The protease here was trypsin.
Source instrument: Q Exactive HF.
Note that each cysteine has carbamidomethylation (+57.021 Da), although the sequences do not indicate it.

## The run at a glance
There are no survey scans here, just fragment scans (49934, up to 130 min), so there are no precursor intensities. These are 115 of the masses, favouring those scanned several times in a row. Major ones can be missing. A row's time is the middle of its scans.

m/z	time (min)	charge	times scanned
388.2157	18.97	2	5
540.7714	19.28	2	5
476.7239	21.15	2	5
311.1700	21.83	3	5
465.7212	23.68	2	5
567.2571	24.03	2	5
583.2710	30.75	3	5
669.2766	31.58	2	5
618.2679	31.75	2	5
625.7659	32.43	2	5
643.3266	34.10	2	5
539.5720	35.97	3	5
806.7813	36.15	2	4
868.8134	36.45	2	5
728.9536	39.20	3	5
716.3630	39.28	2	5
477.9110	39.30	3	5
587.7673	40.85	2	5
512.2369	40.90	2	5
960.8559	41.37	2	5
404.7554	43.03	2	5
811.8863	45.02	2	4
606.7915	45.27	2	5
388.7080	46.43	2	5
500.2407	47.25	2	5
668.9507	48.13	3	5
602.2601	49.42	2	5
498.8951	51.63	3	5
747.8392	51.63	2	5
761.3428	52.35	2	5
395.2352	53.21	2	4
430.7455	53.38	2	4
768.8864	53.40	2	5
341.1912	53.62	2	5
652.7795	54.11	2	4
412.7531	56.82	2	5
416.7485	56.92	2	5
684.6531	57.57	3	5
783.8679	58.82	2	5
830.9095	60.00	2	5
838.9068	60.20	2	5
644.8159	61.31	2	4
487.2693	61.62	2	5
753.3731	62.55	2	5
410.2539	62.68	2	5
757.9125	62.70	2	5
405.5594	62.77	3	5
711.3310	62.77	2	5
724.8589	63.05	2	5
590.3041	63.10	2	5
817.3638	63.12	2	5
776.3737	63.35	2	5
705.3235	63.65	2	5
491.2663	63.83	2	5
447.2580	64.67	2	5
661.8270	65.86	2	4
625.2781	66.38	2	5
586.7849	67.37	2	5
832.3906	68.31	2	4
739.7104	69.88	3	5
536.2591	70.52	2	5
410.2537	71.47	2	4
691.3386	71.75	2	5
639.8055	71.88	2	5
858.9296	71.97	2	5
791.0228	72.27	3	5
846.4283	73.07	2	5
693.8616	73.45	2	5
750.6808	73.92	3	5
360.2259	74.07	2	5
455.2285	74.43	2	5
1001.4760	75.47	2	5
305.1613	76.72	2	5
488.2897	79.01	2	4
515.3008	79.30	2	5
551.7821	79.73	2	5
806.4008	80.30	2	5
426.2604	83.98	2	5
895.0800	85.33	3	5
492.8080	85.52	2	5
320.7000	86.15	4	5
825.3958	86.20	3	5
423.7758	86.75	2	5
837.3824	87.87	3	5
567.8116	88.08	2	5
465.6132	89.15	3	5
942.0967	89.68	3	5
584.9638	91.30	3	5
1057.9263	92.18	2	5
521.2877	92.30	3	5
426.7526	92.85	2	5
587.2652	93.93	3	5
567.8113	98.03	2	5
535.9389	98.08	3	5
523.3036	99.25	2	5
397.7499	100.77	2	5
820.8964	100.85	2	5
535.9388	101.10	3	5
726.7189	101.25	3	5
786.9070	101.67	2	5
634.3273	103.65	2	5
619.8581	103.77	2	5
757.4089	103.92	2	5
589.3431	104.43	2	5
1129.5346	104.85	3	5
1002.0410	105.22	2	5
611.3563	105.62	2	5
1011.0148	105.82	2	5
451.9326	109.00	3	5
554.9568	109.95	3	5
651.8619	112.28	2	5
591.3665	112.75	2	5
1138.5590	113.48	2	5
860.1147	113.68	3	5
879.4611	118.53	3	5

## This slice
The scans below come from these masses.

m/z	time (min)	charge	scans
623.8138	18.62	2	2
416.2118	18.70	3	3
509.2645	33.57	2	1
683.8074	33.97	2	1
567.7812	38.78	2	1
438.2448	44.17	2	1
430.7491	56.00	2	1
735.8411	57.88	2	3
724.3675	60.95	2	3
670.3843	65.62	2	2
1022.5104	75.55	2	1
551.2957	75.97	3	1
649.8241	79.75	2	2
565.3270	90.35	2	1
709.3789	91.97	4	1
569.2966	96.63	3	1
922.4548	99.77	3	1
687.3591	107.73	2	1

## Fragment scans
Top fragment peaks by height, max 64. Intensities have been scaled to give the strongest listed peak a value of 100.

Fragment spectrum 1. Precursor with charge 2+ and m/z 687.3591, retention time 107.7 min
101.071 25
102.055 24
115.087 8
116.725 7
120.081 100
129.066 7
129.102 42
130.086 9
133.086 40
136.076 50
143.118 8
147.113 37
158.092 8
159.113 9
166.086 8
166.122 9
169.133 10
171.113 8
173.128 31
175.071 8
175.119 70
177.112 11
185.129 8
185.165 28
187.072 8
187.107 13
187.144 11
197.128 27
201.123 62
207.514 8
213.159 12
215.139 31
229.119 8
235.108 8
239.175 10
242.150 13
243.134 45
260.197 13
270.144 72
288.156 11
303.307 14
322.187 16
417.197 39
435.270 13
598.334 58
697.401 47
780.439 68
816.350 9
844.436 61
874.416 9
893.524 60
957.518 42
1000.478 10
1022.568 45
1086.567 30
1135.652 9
Candidate: SSLEIM(+15.99)VYLFR, 99%
Identified fragments:
mz,ion
102.06,E immonium
120.08,F immonium
136.08,Y immonium
158.09,y1-NH3
173.13,int(SL-CO)
175.07,b2
175.12,y1
201.12,int(SL)
215.14,int(LE-CO)
243.13,int(LE)
270.14,b3-H2O
288.16,b3
322.19,y2
417.20,b4
435.27,y3
598.33,y4
697.40,y5
780.44,y6-CH4SO
844.44,y6
893.52,y7-CH4SO
957.52,y7
1022.57,y8-CH4SO
1086.57,y8
1135.65,y9-CH4SO

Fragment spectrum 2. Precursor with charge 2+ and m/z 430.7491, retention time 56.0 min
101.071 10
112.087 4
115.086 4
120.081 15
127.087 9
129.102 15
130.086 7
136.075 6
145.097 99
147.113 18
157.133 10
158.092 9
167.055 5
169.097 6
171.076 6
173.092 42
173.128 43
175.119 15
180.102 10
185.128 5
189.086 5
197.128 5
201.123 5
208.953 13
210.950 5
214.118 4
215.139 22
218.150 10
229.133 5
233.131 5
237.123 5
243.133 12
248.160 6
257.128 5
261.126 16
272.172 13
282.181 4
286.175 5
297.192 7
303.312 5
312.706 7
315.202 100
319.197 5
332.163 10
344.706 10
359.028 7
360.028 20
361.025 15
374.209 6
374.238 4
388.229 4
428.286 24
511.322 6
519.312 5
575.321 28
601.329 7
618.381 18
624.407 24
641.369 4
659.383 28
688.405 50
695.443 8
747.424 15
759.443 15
Candidate: TALM(+15.99)IPAK, 99%
Identified fragments:
mz,ion
129.10,y1-H2O
130.09,y1-NH3
145.10,a2
147.11,y1
157.13,int(AL-CO)
169.10,int(PA)
173.09,b2
185.13,int(AL)
201.12,y2-NH3
218.15,y2
233.13,int(LM(+15.99)-CO)
261.13,int(LM(+15.99))
282.18,int(IPA)
286.18,b3
297.19,y3-H2O
312.71,y6-CH4SO(2+)
315.20,y3
332.16,int(ALM(+15.99))
344.71,y6(2+)
374.21,int(LM(+15.99)I)
428.29,y4
511.32,y5-CH4SO
575.32,y5
624.41,y6-CH4SO
688.41,y6
695.44,y7-CH4SO
759.44,y7

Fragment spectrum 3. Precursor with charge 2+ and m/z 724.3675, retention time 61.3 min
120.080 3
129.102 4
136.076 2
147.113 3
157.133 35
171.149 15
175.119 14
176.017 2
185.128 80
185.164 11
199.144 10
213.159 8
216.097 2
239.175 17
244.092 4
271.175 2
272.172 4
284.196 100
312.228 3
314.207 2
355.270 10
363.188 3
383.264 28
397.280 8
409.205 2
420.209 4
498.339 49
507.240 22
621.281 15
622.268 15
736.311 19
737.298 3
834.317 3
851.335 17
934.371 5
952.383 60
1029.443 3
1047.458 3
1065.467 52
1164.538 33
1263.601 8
Candidate: ALVVITDNN(+0.98)SGTDK, 65%; alternatively ALVVITDN(+0.98)NSGTDK, 35%
Identified fragments (top candidate):
mz,ion
129.10,y1-H2O
147.11,y1
157.13,a2
171.15,int(VV-CO)
185.13,b2
185.16,int(LV-CO)
199.14,int(VV)
213.16,int(LV)
284.20,b3
312.23,int(LVV)
314.21,int(VIT)
355.27,a4
363.19,y3
383.26,b4
420.21,y4
507.24,y5
622.27,y6
736.31,y7
834.32,y8-NH3
851.34,y8
934.37,y9-H2O
952.38,y9
1047.46,y10-H2O
1065.47,y10
1164.54,y11
1263.60,y12

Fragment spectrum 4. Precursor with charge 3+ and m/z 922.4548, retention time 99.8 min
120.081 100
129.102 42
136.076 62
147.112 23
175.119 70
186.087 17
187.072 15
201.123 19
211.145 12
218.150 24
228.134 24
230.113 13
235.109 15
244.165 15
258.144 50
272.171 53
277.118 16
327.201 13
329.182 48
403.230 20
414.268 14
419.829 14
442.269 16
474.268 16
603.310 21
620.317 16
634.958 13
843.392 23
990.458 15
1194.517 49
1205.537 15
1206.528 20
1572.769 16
Candidate: SGIAIGGIAGDQQAALFGQM(+15.99)CVEAGQAK with an M+1 precursor, 90%
Identified fragments:
mz,ion
120.08,F immonium
129.10,y1-H2O
147.11,y1
186.09,int(GQ)
201.12,y2-NH3
218.15,y2
228.13,int(IGG)
258.14,b3
329.18,b4
403.23,y4
414.27,a5
442.27,b5
474.27,y5
603.31,y6
1194.52,y11

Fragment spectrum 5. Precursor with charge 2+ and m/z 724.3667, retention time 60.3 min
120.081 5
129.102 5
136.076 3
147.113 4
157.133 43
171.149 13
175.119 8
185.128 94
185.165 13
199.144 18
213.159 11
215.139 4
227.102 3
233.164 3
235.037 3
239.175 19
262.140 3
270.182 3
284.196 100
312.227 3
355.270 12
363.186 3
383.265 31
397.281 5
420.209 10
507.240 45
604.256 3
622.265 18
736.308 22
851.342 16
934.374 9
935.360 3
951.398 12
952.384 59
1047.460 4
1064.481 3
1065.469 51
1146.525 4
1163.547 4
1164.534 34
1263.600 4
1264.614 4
Candidate: ALVVITDNN(+0.98)SGTDK, 95%
Identified fragments:
mz,ion
129.10,y1-H2O
147.11,y1
157.13,a2
171.15,int(VV-CO)
185.13,b2
185.17,int(LV-CO)
199.14,int(VV)
213.16,int(LV)
215.14,int(IT)
262.14,y2
284.20,b3
312.23,int(LVV)
355.27,a4
363.19,y3
383.27,b4
420.21,y4
507.24,y5
604.26,y6-H2O
622.27,y6
736.31,y7
851.34,y8
934.37,y9-H2O
935.36,y9-NH3
952.38,y9
1047.46,y10-H2O
1065.47,y10
1146.53,y11-H2O
1164.53,y11
1263.60,y12
1264.61,y12+i

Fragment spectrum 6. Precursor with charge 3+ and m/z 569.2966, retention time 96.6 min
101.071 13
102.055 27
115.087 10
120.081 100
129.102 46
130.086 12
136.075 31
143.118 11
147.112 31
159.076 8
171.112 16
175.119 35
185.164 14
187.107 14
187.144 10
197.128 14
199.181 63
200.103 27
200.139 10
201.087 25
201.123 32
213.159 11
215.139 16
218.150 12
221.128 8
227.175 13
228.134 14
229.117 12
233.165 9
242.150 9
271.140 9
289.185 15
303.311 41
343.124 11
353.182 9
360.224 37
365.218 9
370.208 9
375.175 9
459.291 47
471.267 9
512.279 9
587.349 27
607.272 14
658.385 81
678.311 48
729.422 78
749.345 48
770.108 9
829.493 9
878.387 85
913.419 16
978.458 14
Candidate: KTDDFAAEVAAQVAAAK, 99%
Identified fragments:
mz,ion
101.07,Q immonium
102.06,E immonium
120.08,F immonium
129.10,y1-H2O
130.09,y1-NH3
143.12,int(VA-CO)
147.11,y1
171.11,int(VA)
200.10,int(AQ)
200.14,y2-H2O
201.09,int(AE)
201.12,y2-NH3
218.15,y2
228.13,int(QV)
229.12,int(EV)
242.15,int(VAA)
271.14,int(AAQ)
289.19,y3
360.22,y4
365.22,y8(2+)
370.21,int(VAAQ)
375.18,b7(2+)
459.29,y5
587.35,y6
607.27,b5
658.39,y7
678.31,b6
729.42,y8
749.35,b7
878.39,b8

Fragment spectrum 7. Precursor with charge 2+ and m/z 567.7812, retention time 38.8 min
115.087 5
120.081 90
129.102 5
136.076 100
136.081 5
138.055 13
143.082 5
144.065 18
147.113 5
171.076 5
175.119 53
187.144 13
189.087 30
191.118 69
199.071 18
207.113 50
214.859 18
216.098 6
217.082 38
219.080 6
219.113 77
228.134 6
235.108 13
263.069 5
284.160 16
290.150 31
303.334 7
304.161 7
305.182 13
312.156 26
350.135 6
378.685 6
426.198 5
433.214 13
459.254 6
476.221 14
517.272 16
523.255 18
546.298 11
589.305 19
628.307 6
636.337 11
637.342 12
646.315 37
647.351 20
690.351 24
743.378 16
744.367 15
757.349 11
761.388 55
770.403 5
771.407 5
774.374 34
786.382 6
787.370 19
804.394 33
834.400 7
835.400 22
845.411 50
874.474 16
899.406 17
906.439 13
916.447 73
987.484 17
Candidate: FAAAQENVER, 99%
Identified fragments:
mz,ion
115.09,int(AA-CO)
120.08,F immonium
143.08,int(AA)
175.12,y1
191.12,a2
219.11,b2
290.15,b3
304.16,y2
378.69,y6-H2O(2+)
517.27,y4
628.31,y5-H2O
646.32,y5
757.35,y6-NH3
774.37,y6
845.41,y7
916.45,y8
987.48,y9
Likely co-fragmented peptide: YADM(+15.99)LAM(+15.99)SAK, charge 2, m/z 566.75; its peaks: y1 147.11, b2 235.11, y3 305.18, b3 350.14, y5 523.26, y6 636.34

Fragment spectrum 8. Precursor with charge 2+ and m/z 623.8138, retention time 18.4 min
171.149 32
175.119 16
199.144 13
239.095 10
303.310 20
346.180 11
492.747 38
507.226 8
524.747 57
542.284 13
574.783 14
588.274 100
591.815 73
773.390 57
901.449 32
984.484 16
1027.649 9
Candidate: VVM(+15.99)QGKPNSN(+0.98)R, 85%; alternatively VVM(+15.99)QGKPN(+0.98)SNR, 10%
Identified fragments (top candidate):
mz,ion
171.15,a2
175.12,y1
199.14,b2
346.18,b3
492.75,y9-CH4SO(2+)
524.75,y9(2+)
588.27,y5
591.82,parent-CH4SO(2+)
773.39,y7
901.45,y8
984.48,y9-CH4SO

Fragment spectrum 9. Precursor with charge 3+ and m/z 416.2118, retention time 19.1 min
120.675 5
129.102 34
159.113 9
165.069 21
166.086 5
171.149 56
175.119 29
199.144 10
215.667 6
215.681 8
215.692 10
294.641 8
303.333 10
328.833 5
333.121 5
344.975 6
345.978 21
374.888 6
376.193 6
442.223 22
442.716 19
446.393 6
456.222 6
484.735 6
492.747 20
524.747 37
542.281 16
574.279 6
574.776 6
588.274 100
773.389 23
Same neutral mass as scan 8, at another charge. A modification may sit on another residue here, which would move the fragments between the two sites. The peaks in common include that scan's b2, y1, y5, y7 and y9(2+).
Candidate: VVM(+15.99)QGKPN(+0.98)SNR, 85%; alternatively VVM(+15.99)QGKPNSN(+0.98)R, 15%
Identified fragments (top candidate):
mz,ion
171.15,a2
175.12,y1
199.14,b2
294.64,y5(2+)
333.12,int(M(+15.99)QG)
376.19,y3
442.22,y8-H2O(2+)
442.72,y8-NH3(2+)
492.75,y9-CH4SO(2+)
524.75,y9(2+)
542.28,y10-CH4SO(2+)
574.28,y10(2+)
574.78,y10(2+)+i
588.27,y5
773.39,y7

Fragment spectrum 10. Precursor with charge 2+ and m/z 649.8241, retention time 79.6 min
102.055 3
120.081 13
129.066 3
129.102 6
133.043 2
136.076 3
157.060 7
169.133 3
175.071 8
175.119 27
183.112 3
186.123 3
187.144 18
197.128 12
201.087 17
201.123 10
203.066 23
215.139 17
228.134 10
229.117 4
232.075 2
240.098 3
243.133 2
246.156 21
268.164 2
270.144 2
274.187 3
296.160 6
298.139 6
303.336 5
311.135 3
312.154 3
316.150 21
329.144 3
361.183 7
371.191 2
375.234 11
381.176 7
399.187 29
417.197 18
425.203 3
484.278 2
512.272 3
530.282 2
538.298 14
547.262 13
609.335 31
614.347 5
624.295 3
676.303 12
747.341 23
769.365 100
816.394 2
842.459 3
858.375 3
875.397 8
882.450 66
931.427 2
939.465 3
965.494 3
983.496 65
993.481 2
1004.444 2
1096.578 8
Candidate: SN(+0.98)LTLCAYTVR, 98%
Identified fragments:
mz,ion
133.04,C(cam) immonium
136.08,Y immonium
175.07,a2
175.12,y1
183.11,int(TV-H2O)
187.14,int(LT-CO)
197.13,int(LT-H2O)
201.12,int(TV)
203.07,b2
215.14,int(LT)
229.12,int(N(+0.98)L)
232.08,int(CA)
274.19,y2
298.14,b3-H2O
316.15,b3
375.23,y3
399.19,b4-H2O
417.20,b4
512.27,b5-H2O
530.28,b5
538.30,y4
609.34,y5
769.37,y6
882.45,y7
965.49,y8-H2O
983.50,y8
1096.58,y9

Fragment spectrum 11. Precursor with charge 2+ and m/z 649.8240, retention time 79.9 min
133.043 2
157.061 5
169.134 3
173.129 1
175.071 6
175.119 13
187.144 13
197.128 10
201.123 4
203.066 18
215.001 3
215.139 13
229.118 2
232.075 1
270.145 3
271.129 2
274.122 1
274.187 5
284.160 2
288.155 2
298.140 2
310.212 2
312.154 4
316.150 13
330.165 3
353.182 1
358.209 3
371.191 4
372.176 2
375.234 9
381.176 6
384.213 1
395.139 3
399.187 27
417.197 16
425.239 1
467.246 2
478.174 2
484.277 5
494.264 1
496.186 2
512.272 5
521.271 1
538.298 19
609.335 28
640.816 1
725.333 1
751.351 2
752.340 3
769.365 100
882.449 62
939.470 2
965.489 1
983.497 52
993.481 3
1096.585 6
Same precursor as scan 10 and at about the same time. Recurring here: scan 10's y2, y3, y4, y5, y6, y7, y8 and y9.
Candidate: SN(+0.98)LTLCAYTVR, 98%
Identified fragments:
mz,ion
133.04,C(cam) immonium
173.13,int(TV-CO)
175.07,a2
175.12,y1
187.14,int(LT-CO)
197.13,int(LT-H2O)
201.12,int(TV)
203.07,b2
215.14,int(LT)
229.12,int(N(+0.98)L)
232.08,int(CA)
274.12,int(LC)
274.19,y2
288.16,a3
298.14,b3-H2O
312.15,int(N(+0.98)LT-H2O)
316.15,b3
330.17,int(N(+0.98)LT)
358.21,y3-NH3
375.23,y3
395.14,int(CAY)
399.19,b4-H2O
417.20,b4
496.19,int(CAYT)
512.27,b5-H2O
521.27,y4-NH3
538.30,y4
609.34,y5
640.82,parent-H2O(2+)
751.35,y6-H2O
752.34,y6-NH3
769.37,y6
882.45,y7
965.49,y8-H2O
983.50,y8
1096.59,y9

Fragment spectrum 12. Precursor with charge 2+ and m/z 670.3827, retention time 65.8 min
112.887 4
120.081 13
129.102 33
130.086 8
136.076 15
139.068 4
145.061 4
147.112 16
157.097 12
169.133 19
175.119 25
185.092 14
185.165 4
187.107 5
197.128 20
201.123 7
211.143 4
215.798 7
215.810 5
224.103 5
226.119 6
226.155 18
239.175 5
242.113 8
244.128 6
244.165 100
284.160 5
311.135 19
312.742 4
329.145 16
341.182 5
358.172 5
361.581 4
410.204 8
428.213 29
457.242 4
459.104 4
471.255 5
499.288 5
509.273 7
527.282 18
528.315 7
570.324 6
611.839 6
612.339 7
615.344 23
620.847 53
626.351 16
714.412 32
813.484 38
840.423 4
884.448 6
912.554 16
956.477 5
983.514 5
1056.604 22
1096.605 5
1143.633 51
Candidate: VPSGSVVVSGNIPK, 99%
Identified fragments:
mz,ion
129.10,y1-H2O
130.09,y1-NH3
145.06,int(SG)
147.11,y1
157.10,int(PS-CO)
169.13,a2
185.09,int(PS)
187.11,int(SV)
197.13,b2
211.14,int(IP)
224.10,int(PSG-H2O)
226.12,int(GSV-H2O)
226.16,y2-H2O
242.11,int(PSG)
244.13,int(GSV)
244.17,y2
284.16,b3
329.15,int(PSGS)
341.18,b4
358.17,int(VSGN)
410.20,b5-H2O
428.21,b5
499.29,a6
509.27,b6-H2O
527.28,b6
528.32,y5
611.84,y13-H2O(2+)
612.34,y13-NH3(2+)
615.34,y6
620.85,y13(2+)
626.35,b7
714.41,y7
813.48,y8
912.55,y9
983.51,b11
1056.60,y11
1096.61,b12
1143.63,y12

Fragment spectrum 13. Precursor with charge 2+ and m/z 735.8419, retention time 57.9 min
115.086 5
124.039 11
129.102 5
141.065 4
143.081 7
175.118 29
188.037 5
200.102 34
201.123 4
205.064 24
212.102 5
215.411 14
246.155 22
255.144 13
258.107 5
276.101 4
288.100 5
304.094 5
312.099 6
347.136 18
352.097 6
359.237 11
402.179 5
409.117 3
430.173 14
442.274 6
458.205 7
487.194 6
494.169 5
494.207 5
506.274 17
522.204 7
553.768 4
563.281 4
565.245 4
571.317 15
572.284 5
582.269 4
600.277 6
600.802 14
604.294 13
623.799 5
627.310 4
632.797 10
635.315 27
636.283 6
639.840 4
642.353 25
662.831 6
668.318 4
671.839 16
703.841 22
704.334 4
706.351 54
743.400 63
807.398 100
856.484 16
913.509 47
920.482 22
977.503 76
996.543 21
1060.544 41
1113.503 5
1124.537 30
Candidate: AAGM(+15.99)M(+15.99)GLTAEMLSR, 99%
Identified fragments:
mz,ion
115.09,a2
143.08,b2
175.12,y1
200.10,b3
201.12,int(LS)
205.06,int(GM(+15.99))
276.10,int(AGM(+15.99))
347.14,b4
352.10,int(GM(+15.99)M(+15.99))
409.12,int(GM(+15.99)M(+15.99)G)
430.17,b5-CH4SO
487.19,b6-CH4SO
494.17,b5
506.27,y4
553.77,y10-H2O(2+)
600.28,b7-CH4SO
635.32,y5
703.84,parent-CH4SO(2+)
706.35,y6
807.40,y7
920.48,y8
977.50,y9
1060.54,y10-CH4SO
1124.54,y10

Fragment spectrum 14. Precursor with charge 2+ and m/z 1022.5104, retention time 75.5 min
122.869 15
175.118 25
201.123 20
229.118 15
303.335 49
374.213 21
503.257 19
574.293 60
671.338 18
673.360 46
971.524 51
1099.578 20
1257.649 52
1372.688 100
Candidate: DLQTNVDSAQAQVVAEQAR with an M+1 precursor, 99%
Identified fragments:
mz,ion
175.12,y1
201.12,a2
229.12,b2
374.21,y3
503.26,y4
574.29,y5
671.34,b6
673.36,y6
971.52,y9
1099.58,y10
1257.65,y12
1372.69,y13

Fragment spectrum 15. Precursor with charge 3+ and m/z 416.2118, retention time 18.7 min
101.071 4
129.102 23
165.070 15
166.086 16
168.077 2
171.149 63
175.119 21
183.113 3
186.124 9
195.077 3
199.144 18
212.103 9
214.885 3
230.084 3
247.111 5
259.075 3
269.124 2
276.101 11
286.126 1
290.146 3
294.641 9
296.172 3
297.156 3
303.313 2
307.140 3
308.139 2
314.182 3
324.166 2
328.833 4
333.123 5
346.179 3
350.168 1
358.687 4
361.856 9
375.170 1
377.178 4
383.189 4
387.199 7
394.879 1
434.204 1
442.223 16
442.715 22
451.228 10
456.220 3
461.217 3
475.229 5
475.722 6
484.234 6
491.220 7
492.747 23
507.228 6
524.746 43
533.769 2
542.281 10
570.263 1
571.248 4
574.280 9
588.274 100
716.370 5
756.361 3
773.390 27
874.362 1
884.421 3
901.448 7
The same precursor as scan 9 and at about the same time. A modification may sit on another residue here, which would move the fragments between the two sites. Shared peaks include that scan's b2, y1, y5, y5(2+), y7, y9(2+) and y10(2+).
Candidate: VVM(+15.99)QGKPNSN(+0.98)R, 99%
Identified fragments:
mz,ion
101.07,Q immonium
171.15,a2
175.12,y1
186.12,int(GK)
199.14,b2
212.10,int(PN)
247.11,int(VM(+15.99))
276.10,int(M(+15.99)Q)
286.13,y5-NH3(2+)
290.15,y2
294.64,y5(2+)
314.18,int(QGK)
333.12,int(M(+15.99)QG)
346.18,b3
350.17,y9(3+)
358.69,y6(2+)
375.17,int(VM(+15.99)Q)
377.18,y3
383.19,y10(3+)
387.20,y7(2+)
394.88,parent-CH4SO(3+)
442.22,y8-H2O(2+)
442.72,y8-NH3(2+)
451.23,y8(2+)
461.22,int(M(+15.99)QGK)
491.22,y4
492.75,y9-CH4SO(2+)
524.75,y9(2+)
542.28,y10-CH4SO(2+)
570.26,y5-H2O
571.25,y5-NH3
574.28,y10(2+)
588.27,y5
716.37,y6
756.36,y7-NH3
773.39,y7
884.42,y8-NH3
901.45,y8

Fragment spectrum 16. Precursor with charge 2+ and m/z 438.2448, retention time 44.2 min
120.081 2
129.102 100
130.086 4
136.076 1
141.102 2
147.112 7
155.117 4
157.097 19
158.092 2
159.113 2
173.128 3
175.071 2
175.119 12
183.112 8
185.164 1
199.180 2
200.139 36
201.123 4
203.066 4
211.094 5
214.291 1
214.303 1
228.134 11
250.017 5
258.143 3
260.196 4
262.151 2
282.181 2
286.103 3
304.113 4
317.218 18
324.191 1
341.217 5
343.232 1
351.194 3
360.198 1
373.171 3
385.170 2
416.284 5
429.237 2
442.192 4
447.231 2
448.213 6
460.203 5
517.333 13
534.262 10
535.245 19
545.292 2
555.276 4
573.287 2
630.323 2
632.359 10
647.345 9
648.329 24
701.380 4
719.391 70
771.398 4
Candidate: GVSDTVGLK, 99%
Identified fragments:
mz,ion
129.10,a2
130.09,y1-NH3
147.11,y1
157.10,b2
173.13,int(TV-CO)
175.07,int(SD-CO)
183.11,int(TV-H2O)
201.12,int(TV)
203.07,int(SD)
258.14,int(TVG)
260.20,y2
286.10,int(SDT-H2O)
304.11,int(SDT)
317.22,y3
351.19,y7-H2O(2+)
360.20,y7(2+)
373.17,int(DTVG)
416.28,y4
429.24,parent-H2O(2+)
442.19,b5-H2O
460.20,b5
517.33,y5
632.36,y6
701.38,y7-H2O
719.39,y7

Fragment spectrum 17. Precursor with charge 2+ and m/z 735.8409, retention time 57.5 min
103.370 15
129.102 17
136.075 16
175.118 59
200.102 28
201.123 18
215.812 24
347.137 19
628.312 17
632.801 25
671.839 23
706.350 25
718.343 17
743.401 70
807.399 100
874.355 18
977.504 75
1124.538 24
The same precursor as scan 13 and at about the same time. The peaks in common include that scan's b3, b4, y1, y6, y7, y9 and y10.
Candidate: AAGM(+15.99)M(+15.99)GLTAEMLSR, 90%
Identified fragments:
mz,ion
175.12,y1
200.10,b3
201.12,int(LS)
347.14,b4
706.35,y6
807.40,y7
977.50,y9
1124.54,y10

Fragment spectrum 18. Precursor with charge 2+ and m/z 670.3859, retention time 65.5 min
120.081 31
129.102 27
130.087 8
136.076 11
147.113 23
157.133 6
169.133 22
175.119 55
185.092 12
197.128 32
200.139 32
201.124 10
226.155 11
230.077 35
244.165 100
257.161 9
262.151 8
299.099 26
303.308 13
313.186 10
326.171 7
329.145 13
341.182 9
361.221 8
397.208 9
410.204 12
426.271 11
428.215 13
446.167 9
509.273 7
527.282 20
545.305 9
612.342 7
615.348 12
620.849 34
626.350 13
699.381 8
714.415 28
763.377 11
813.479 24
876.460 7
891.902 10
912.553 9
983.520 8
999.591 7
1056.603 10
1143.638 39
Same precursor as scan 12 and at about the same time. The peaks in common include that scan's y2, y6, y7, y8, y9, y11, y12 and y13(2+).
Candidate: VPSGSVVVSGNIPK, 99%
Identified fragments:
mz,ion
129.10,y1-H2O
130.09,y1-NH3
147.11,y1
169.13,a2
185.09,int(PS)
197.13,b2
226.16,y2-H2O
244.17,y2
313.19,a4
329.15,int(PSGS)
341.18,b4
410.20,b5-H2O
428.22,b5
509.27,b6-H2O
527.28,b6
612.34,y13-NH3(2+)
615.35,y6
620.85,y13(2+)
626.35,b7
714.42,y7
813.48,y8
912.55,y9
983.52,b11
999.59,y10
1056.60,y11
1143.64,y12

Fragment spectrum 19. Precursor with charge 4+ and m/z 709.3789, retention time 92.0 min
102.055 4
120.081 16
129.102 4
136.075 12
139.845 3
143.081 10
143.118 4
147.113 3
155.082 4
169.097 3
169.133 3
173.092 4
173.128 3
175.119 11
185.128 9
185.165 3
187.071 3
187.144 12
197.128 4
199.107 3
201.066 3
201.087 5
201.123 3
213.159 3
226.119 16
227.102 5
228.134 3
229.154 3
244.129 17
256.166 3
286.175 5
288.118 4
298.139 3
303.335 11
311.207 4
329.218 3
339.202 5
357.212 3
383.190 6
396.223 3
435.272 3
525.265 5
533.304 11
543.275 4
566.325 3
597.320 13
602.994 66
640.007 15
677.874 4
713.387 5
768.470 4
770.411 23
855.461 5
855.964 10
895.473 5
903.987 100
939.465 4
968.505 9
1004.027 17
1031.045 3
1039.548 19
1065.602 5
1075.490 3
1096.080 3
Candidate: AATLGETLAAEPGINASHFGAGASRPVIR, 99%
Identified fragments:
mz,ion
102.06,E immonium
120.08,F immonium
143.08,b2
155.08,int(PG)
169.13,int(PV-CO)
173.09,int(AT)
175.12,y1
185.13,int(LA)
185.17,int(VI-CO)
187.07,int(GE)
197.13,int(PV)
199.11,int(EP-CO)
201.09,int(AE)
213.16,int(VI)
226.12,b3-H2O
227.10,int(EP)
228.13,int(IN)
244.13,b3
256.17,int(LAA)
286.18,int(ATL)
288.12,int(GET)
298.14,int(AEP)
329.22,a4
339.20,b4-H2O
357.21,b4
396.22,b5-H2O
525.27,b6-H2O
543.28,b6
602.99,y18(3+)
677.87,y13(2+)
713.39,y14(2+)
770.41,y15(2+)
855.46,y17(2+)
855.96,y17(2+)+i
895.47,y18-NH3(2+)
903.99,y18(2+)
968.51,y19(2+)
1004.03,y20(2+)
1039.55,y21(2+)
1096.08,y22(2+)

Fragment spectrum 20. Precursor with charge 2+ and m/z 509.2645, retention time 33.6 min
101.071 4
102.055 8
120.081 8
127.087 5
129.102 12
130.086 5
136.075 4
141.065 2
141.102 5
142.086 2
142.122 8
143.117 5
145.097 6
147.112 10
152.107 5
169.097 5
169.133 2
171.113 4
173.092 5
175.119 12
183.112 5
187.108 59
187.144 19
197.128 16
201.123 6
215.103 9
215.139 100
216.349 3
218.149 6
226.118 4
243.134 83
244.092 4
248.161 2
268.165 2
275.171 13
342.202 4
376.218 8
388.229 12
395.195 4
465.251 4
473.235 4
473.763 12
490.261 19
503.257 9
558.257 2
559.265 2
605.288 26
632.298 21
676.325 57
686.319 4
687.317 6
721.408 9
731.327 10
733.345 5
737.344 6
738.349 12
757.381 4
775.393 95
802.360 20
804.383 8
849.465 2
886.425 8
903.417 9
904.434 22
Candidate: LEVADNTGAK, 99%
Identified fragments:
mz,ion
102.06,E immonium
129.10,y1-H2O
130.09,y1-NH3
143.12,int(VA-CO)
147.11,y1
171.11,int(VA)
201.12,y2-NH3
215.14,a2
218.15,y2
243.13,b2
275.17,y3
342.20,b3
376.22,y4
473.24,y5-NH3
490.26,y5
605.29,y6
676.33,y7
757.38,y8-H2O
775.39,y8
886.43,y9-H2O
904.43,y9

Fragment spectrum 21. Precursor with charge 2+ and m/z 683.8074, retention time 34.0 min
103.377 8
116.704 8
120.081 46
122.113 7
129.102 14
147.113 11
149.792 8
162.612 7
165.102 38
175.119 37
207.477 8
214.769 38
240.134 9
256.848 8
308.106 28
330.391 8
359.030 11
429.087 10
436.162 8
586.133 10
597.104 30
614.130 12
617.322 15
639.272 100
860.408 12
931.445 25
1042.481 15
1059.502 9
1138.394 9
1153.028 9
Candidate: FCQANEGNEAVK, 90%
Identified fragments:
mz,ion
120.08,F immonium
129.10,y1-H2O
147.11,y1
308.11,b2
436.16,b3
617.32,y6
860.41,y8
931.45,y9
1042.48,y10-NH3
1059.50,y10

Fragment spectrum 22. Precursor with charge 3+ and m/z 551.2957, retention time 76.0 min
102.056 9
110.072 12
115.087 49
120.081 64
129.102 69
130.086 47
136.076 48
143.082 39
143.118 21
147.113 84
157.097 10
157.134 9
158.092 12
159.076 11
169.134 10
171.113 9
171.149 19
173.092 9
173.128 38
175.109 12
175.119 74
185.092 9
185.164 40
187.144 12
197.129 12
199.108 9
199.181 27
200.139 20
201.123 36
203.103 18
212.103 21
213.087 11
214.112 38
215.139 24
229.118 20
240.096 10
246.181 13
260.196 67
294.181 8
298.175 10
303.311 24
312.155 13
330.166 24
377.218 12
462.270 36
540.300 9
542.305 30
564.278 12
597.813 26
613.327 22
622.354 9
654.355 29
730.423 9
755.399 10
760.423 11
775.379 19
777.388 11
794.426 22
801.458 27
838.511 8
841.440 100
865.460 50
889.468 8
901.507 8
Candidate: AATTLDTLAGM(+15.99)KPAFK, 99%
Identified fragments:
mz,ion
115.09,a2
120.08,F immonium
129.10,y1-H2O
130.09,y1-NH3
143.08,b2
147.11,y1
294.18,y2
312.16,int(TLD-H2O)
330.17,int(TLD)
462.27,y4
540.30,y10(2+)
597.81,y11(2+)
622.35,y12-CH4SO(2+)
654.36,y12(2+)
730.42,y7-CH4SO
755.40,y14(2+)
794.43,y7
801.46,y8-CH4SO
865.46,y8

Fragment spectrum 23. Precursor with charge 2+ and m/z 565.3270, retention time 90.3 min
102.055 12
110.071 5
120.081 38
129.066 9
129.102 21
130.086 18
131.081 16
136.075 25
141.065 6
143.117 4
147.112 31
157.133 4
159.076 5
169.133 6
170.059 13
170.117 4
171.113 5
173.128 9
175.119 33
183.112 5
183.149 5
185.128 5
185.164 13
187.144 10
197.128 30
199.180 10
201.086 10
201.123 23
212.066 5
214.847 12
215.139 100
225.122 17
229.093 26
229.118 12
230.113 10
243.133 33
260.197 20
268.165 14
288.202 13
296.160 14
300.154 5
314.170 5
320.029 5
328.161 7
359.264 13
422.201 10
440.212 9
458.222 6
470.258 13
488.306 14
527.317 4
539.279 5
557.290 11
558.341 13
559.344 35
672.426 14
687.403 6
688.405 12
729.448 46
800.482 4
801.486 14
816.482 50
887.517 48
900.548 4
Candidate: ELASGLAEVIK, 90%; alternatively ELSAGLAEVIK, 5%
Identified fragments (top candidate):
mz,ion
102.06,a1
129.10,y1-H2O
130.09,y1-NH3
131.08,int(AS-CO)
141.07,int(AS-H2O)
143.12,int(GL-CO)
147.11,y1
157.13,int(LA-CO)
159.08,int(AS)
171.11,int(GL)
185.13,int(LA)
201.09,int(AE)
201.12,int(EV-CO)
215.14,a2
225.12,b2-H2O
229.12,int(EV)
243.13,b2
260.20,y2
296.16,b3-H2O
300.15,int(AEV)
314.17,b3
359.26,y3
440.21,b5-H2O
458.22,b5
488.31,y4
559.34,y5
672.43,y6
729.45,y7
816.48,y8
887.52,y9

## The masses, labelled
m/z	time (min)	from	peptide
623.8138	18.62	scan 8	VVM(+15.99)QGKPNSN(+0.98)R (site uncertain)
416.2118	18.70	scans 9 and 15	VVM(+15.99)QGKPNSN(+0.98)R
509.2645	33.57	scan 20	LEVADNTGAK
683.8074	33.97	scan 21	FCQANEGNEAVK
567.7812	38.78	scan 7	FAAAQENVER
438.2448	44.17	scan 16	GVSDTVGLK
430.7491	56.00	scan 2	TALM(+15.99)IPAK
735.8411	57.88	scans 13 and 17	AAGM(+15.99)M(+15.99)GLTAEMLSR
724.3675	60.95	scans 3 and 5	ALVVITDNN(+0.98)SGTDK
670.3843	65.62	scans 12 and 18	VPSGSVVVSGNIPK
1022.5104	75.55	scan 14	DLQTNVDSAQAQVVAEQAR with an M+1 precursor
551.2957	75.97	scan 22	AATTLDTLAGM(+15.99)KPAFK
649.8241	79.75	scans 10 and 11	SN(+0.98)LTLCAYTVR
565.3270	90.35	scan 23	ELASGLAEVIK
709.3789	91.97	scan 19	AATLGETLAAEPGINASHFGAGASRPVIR
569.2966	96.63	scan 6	KTDDFAAEVAAQVAAAK
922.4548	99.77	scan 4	SGIAIGGIAGDQQAALFGQM(+15.99)CVEAGQAK with an M+1 precursor
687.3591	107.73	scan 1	SSLEIM(+15.99)VYLFR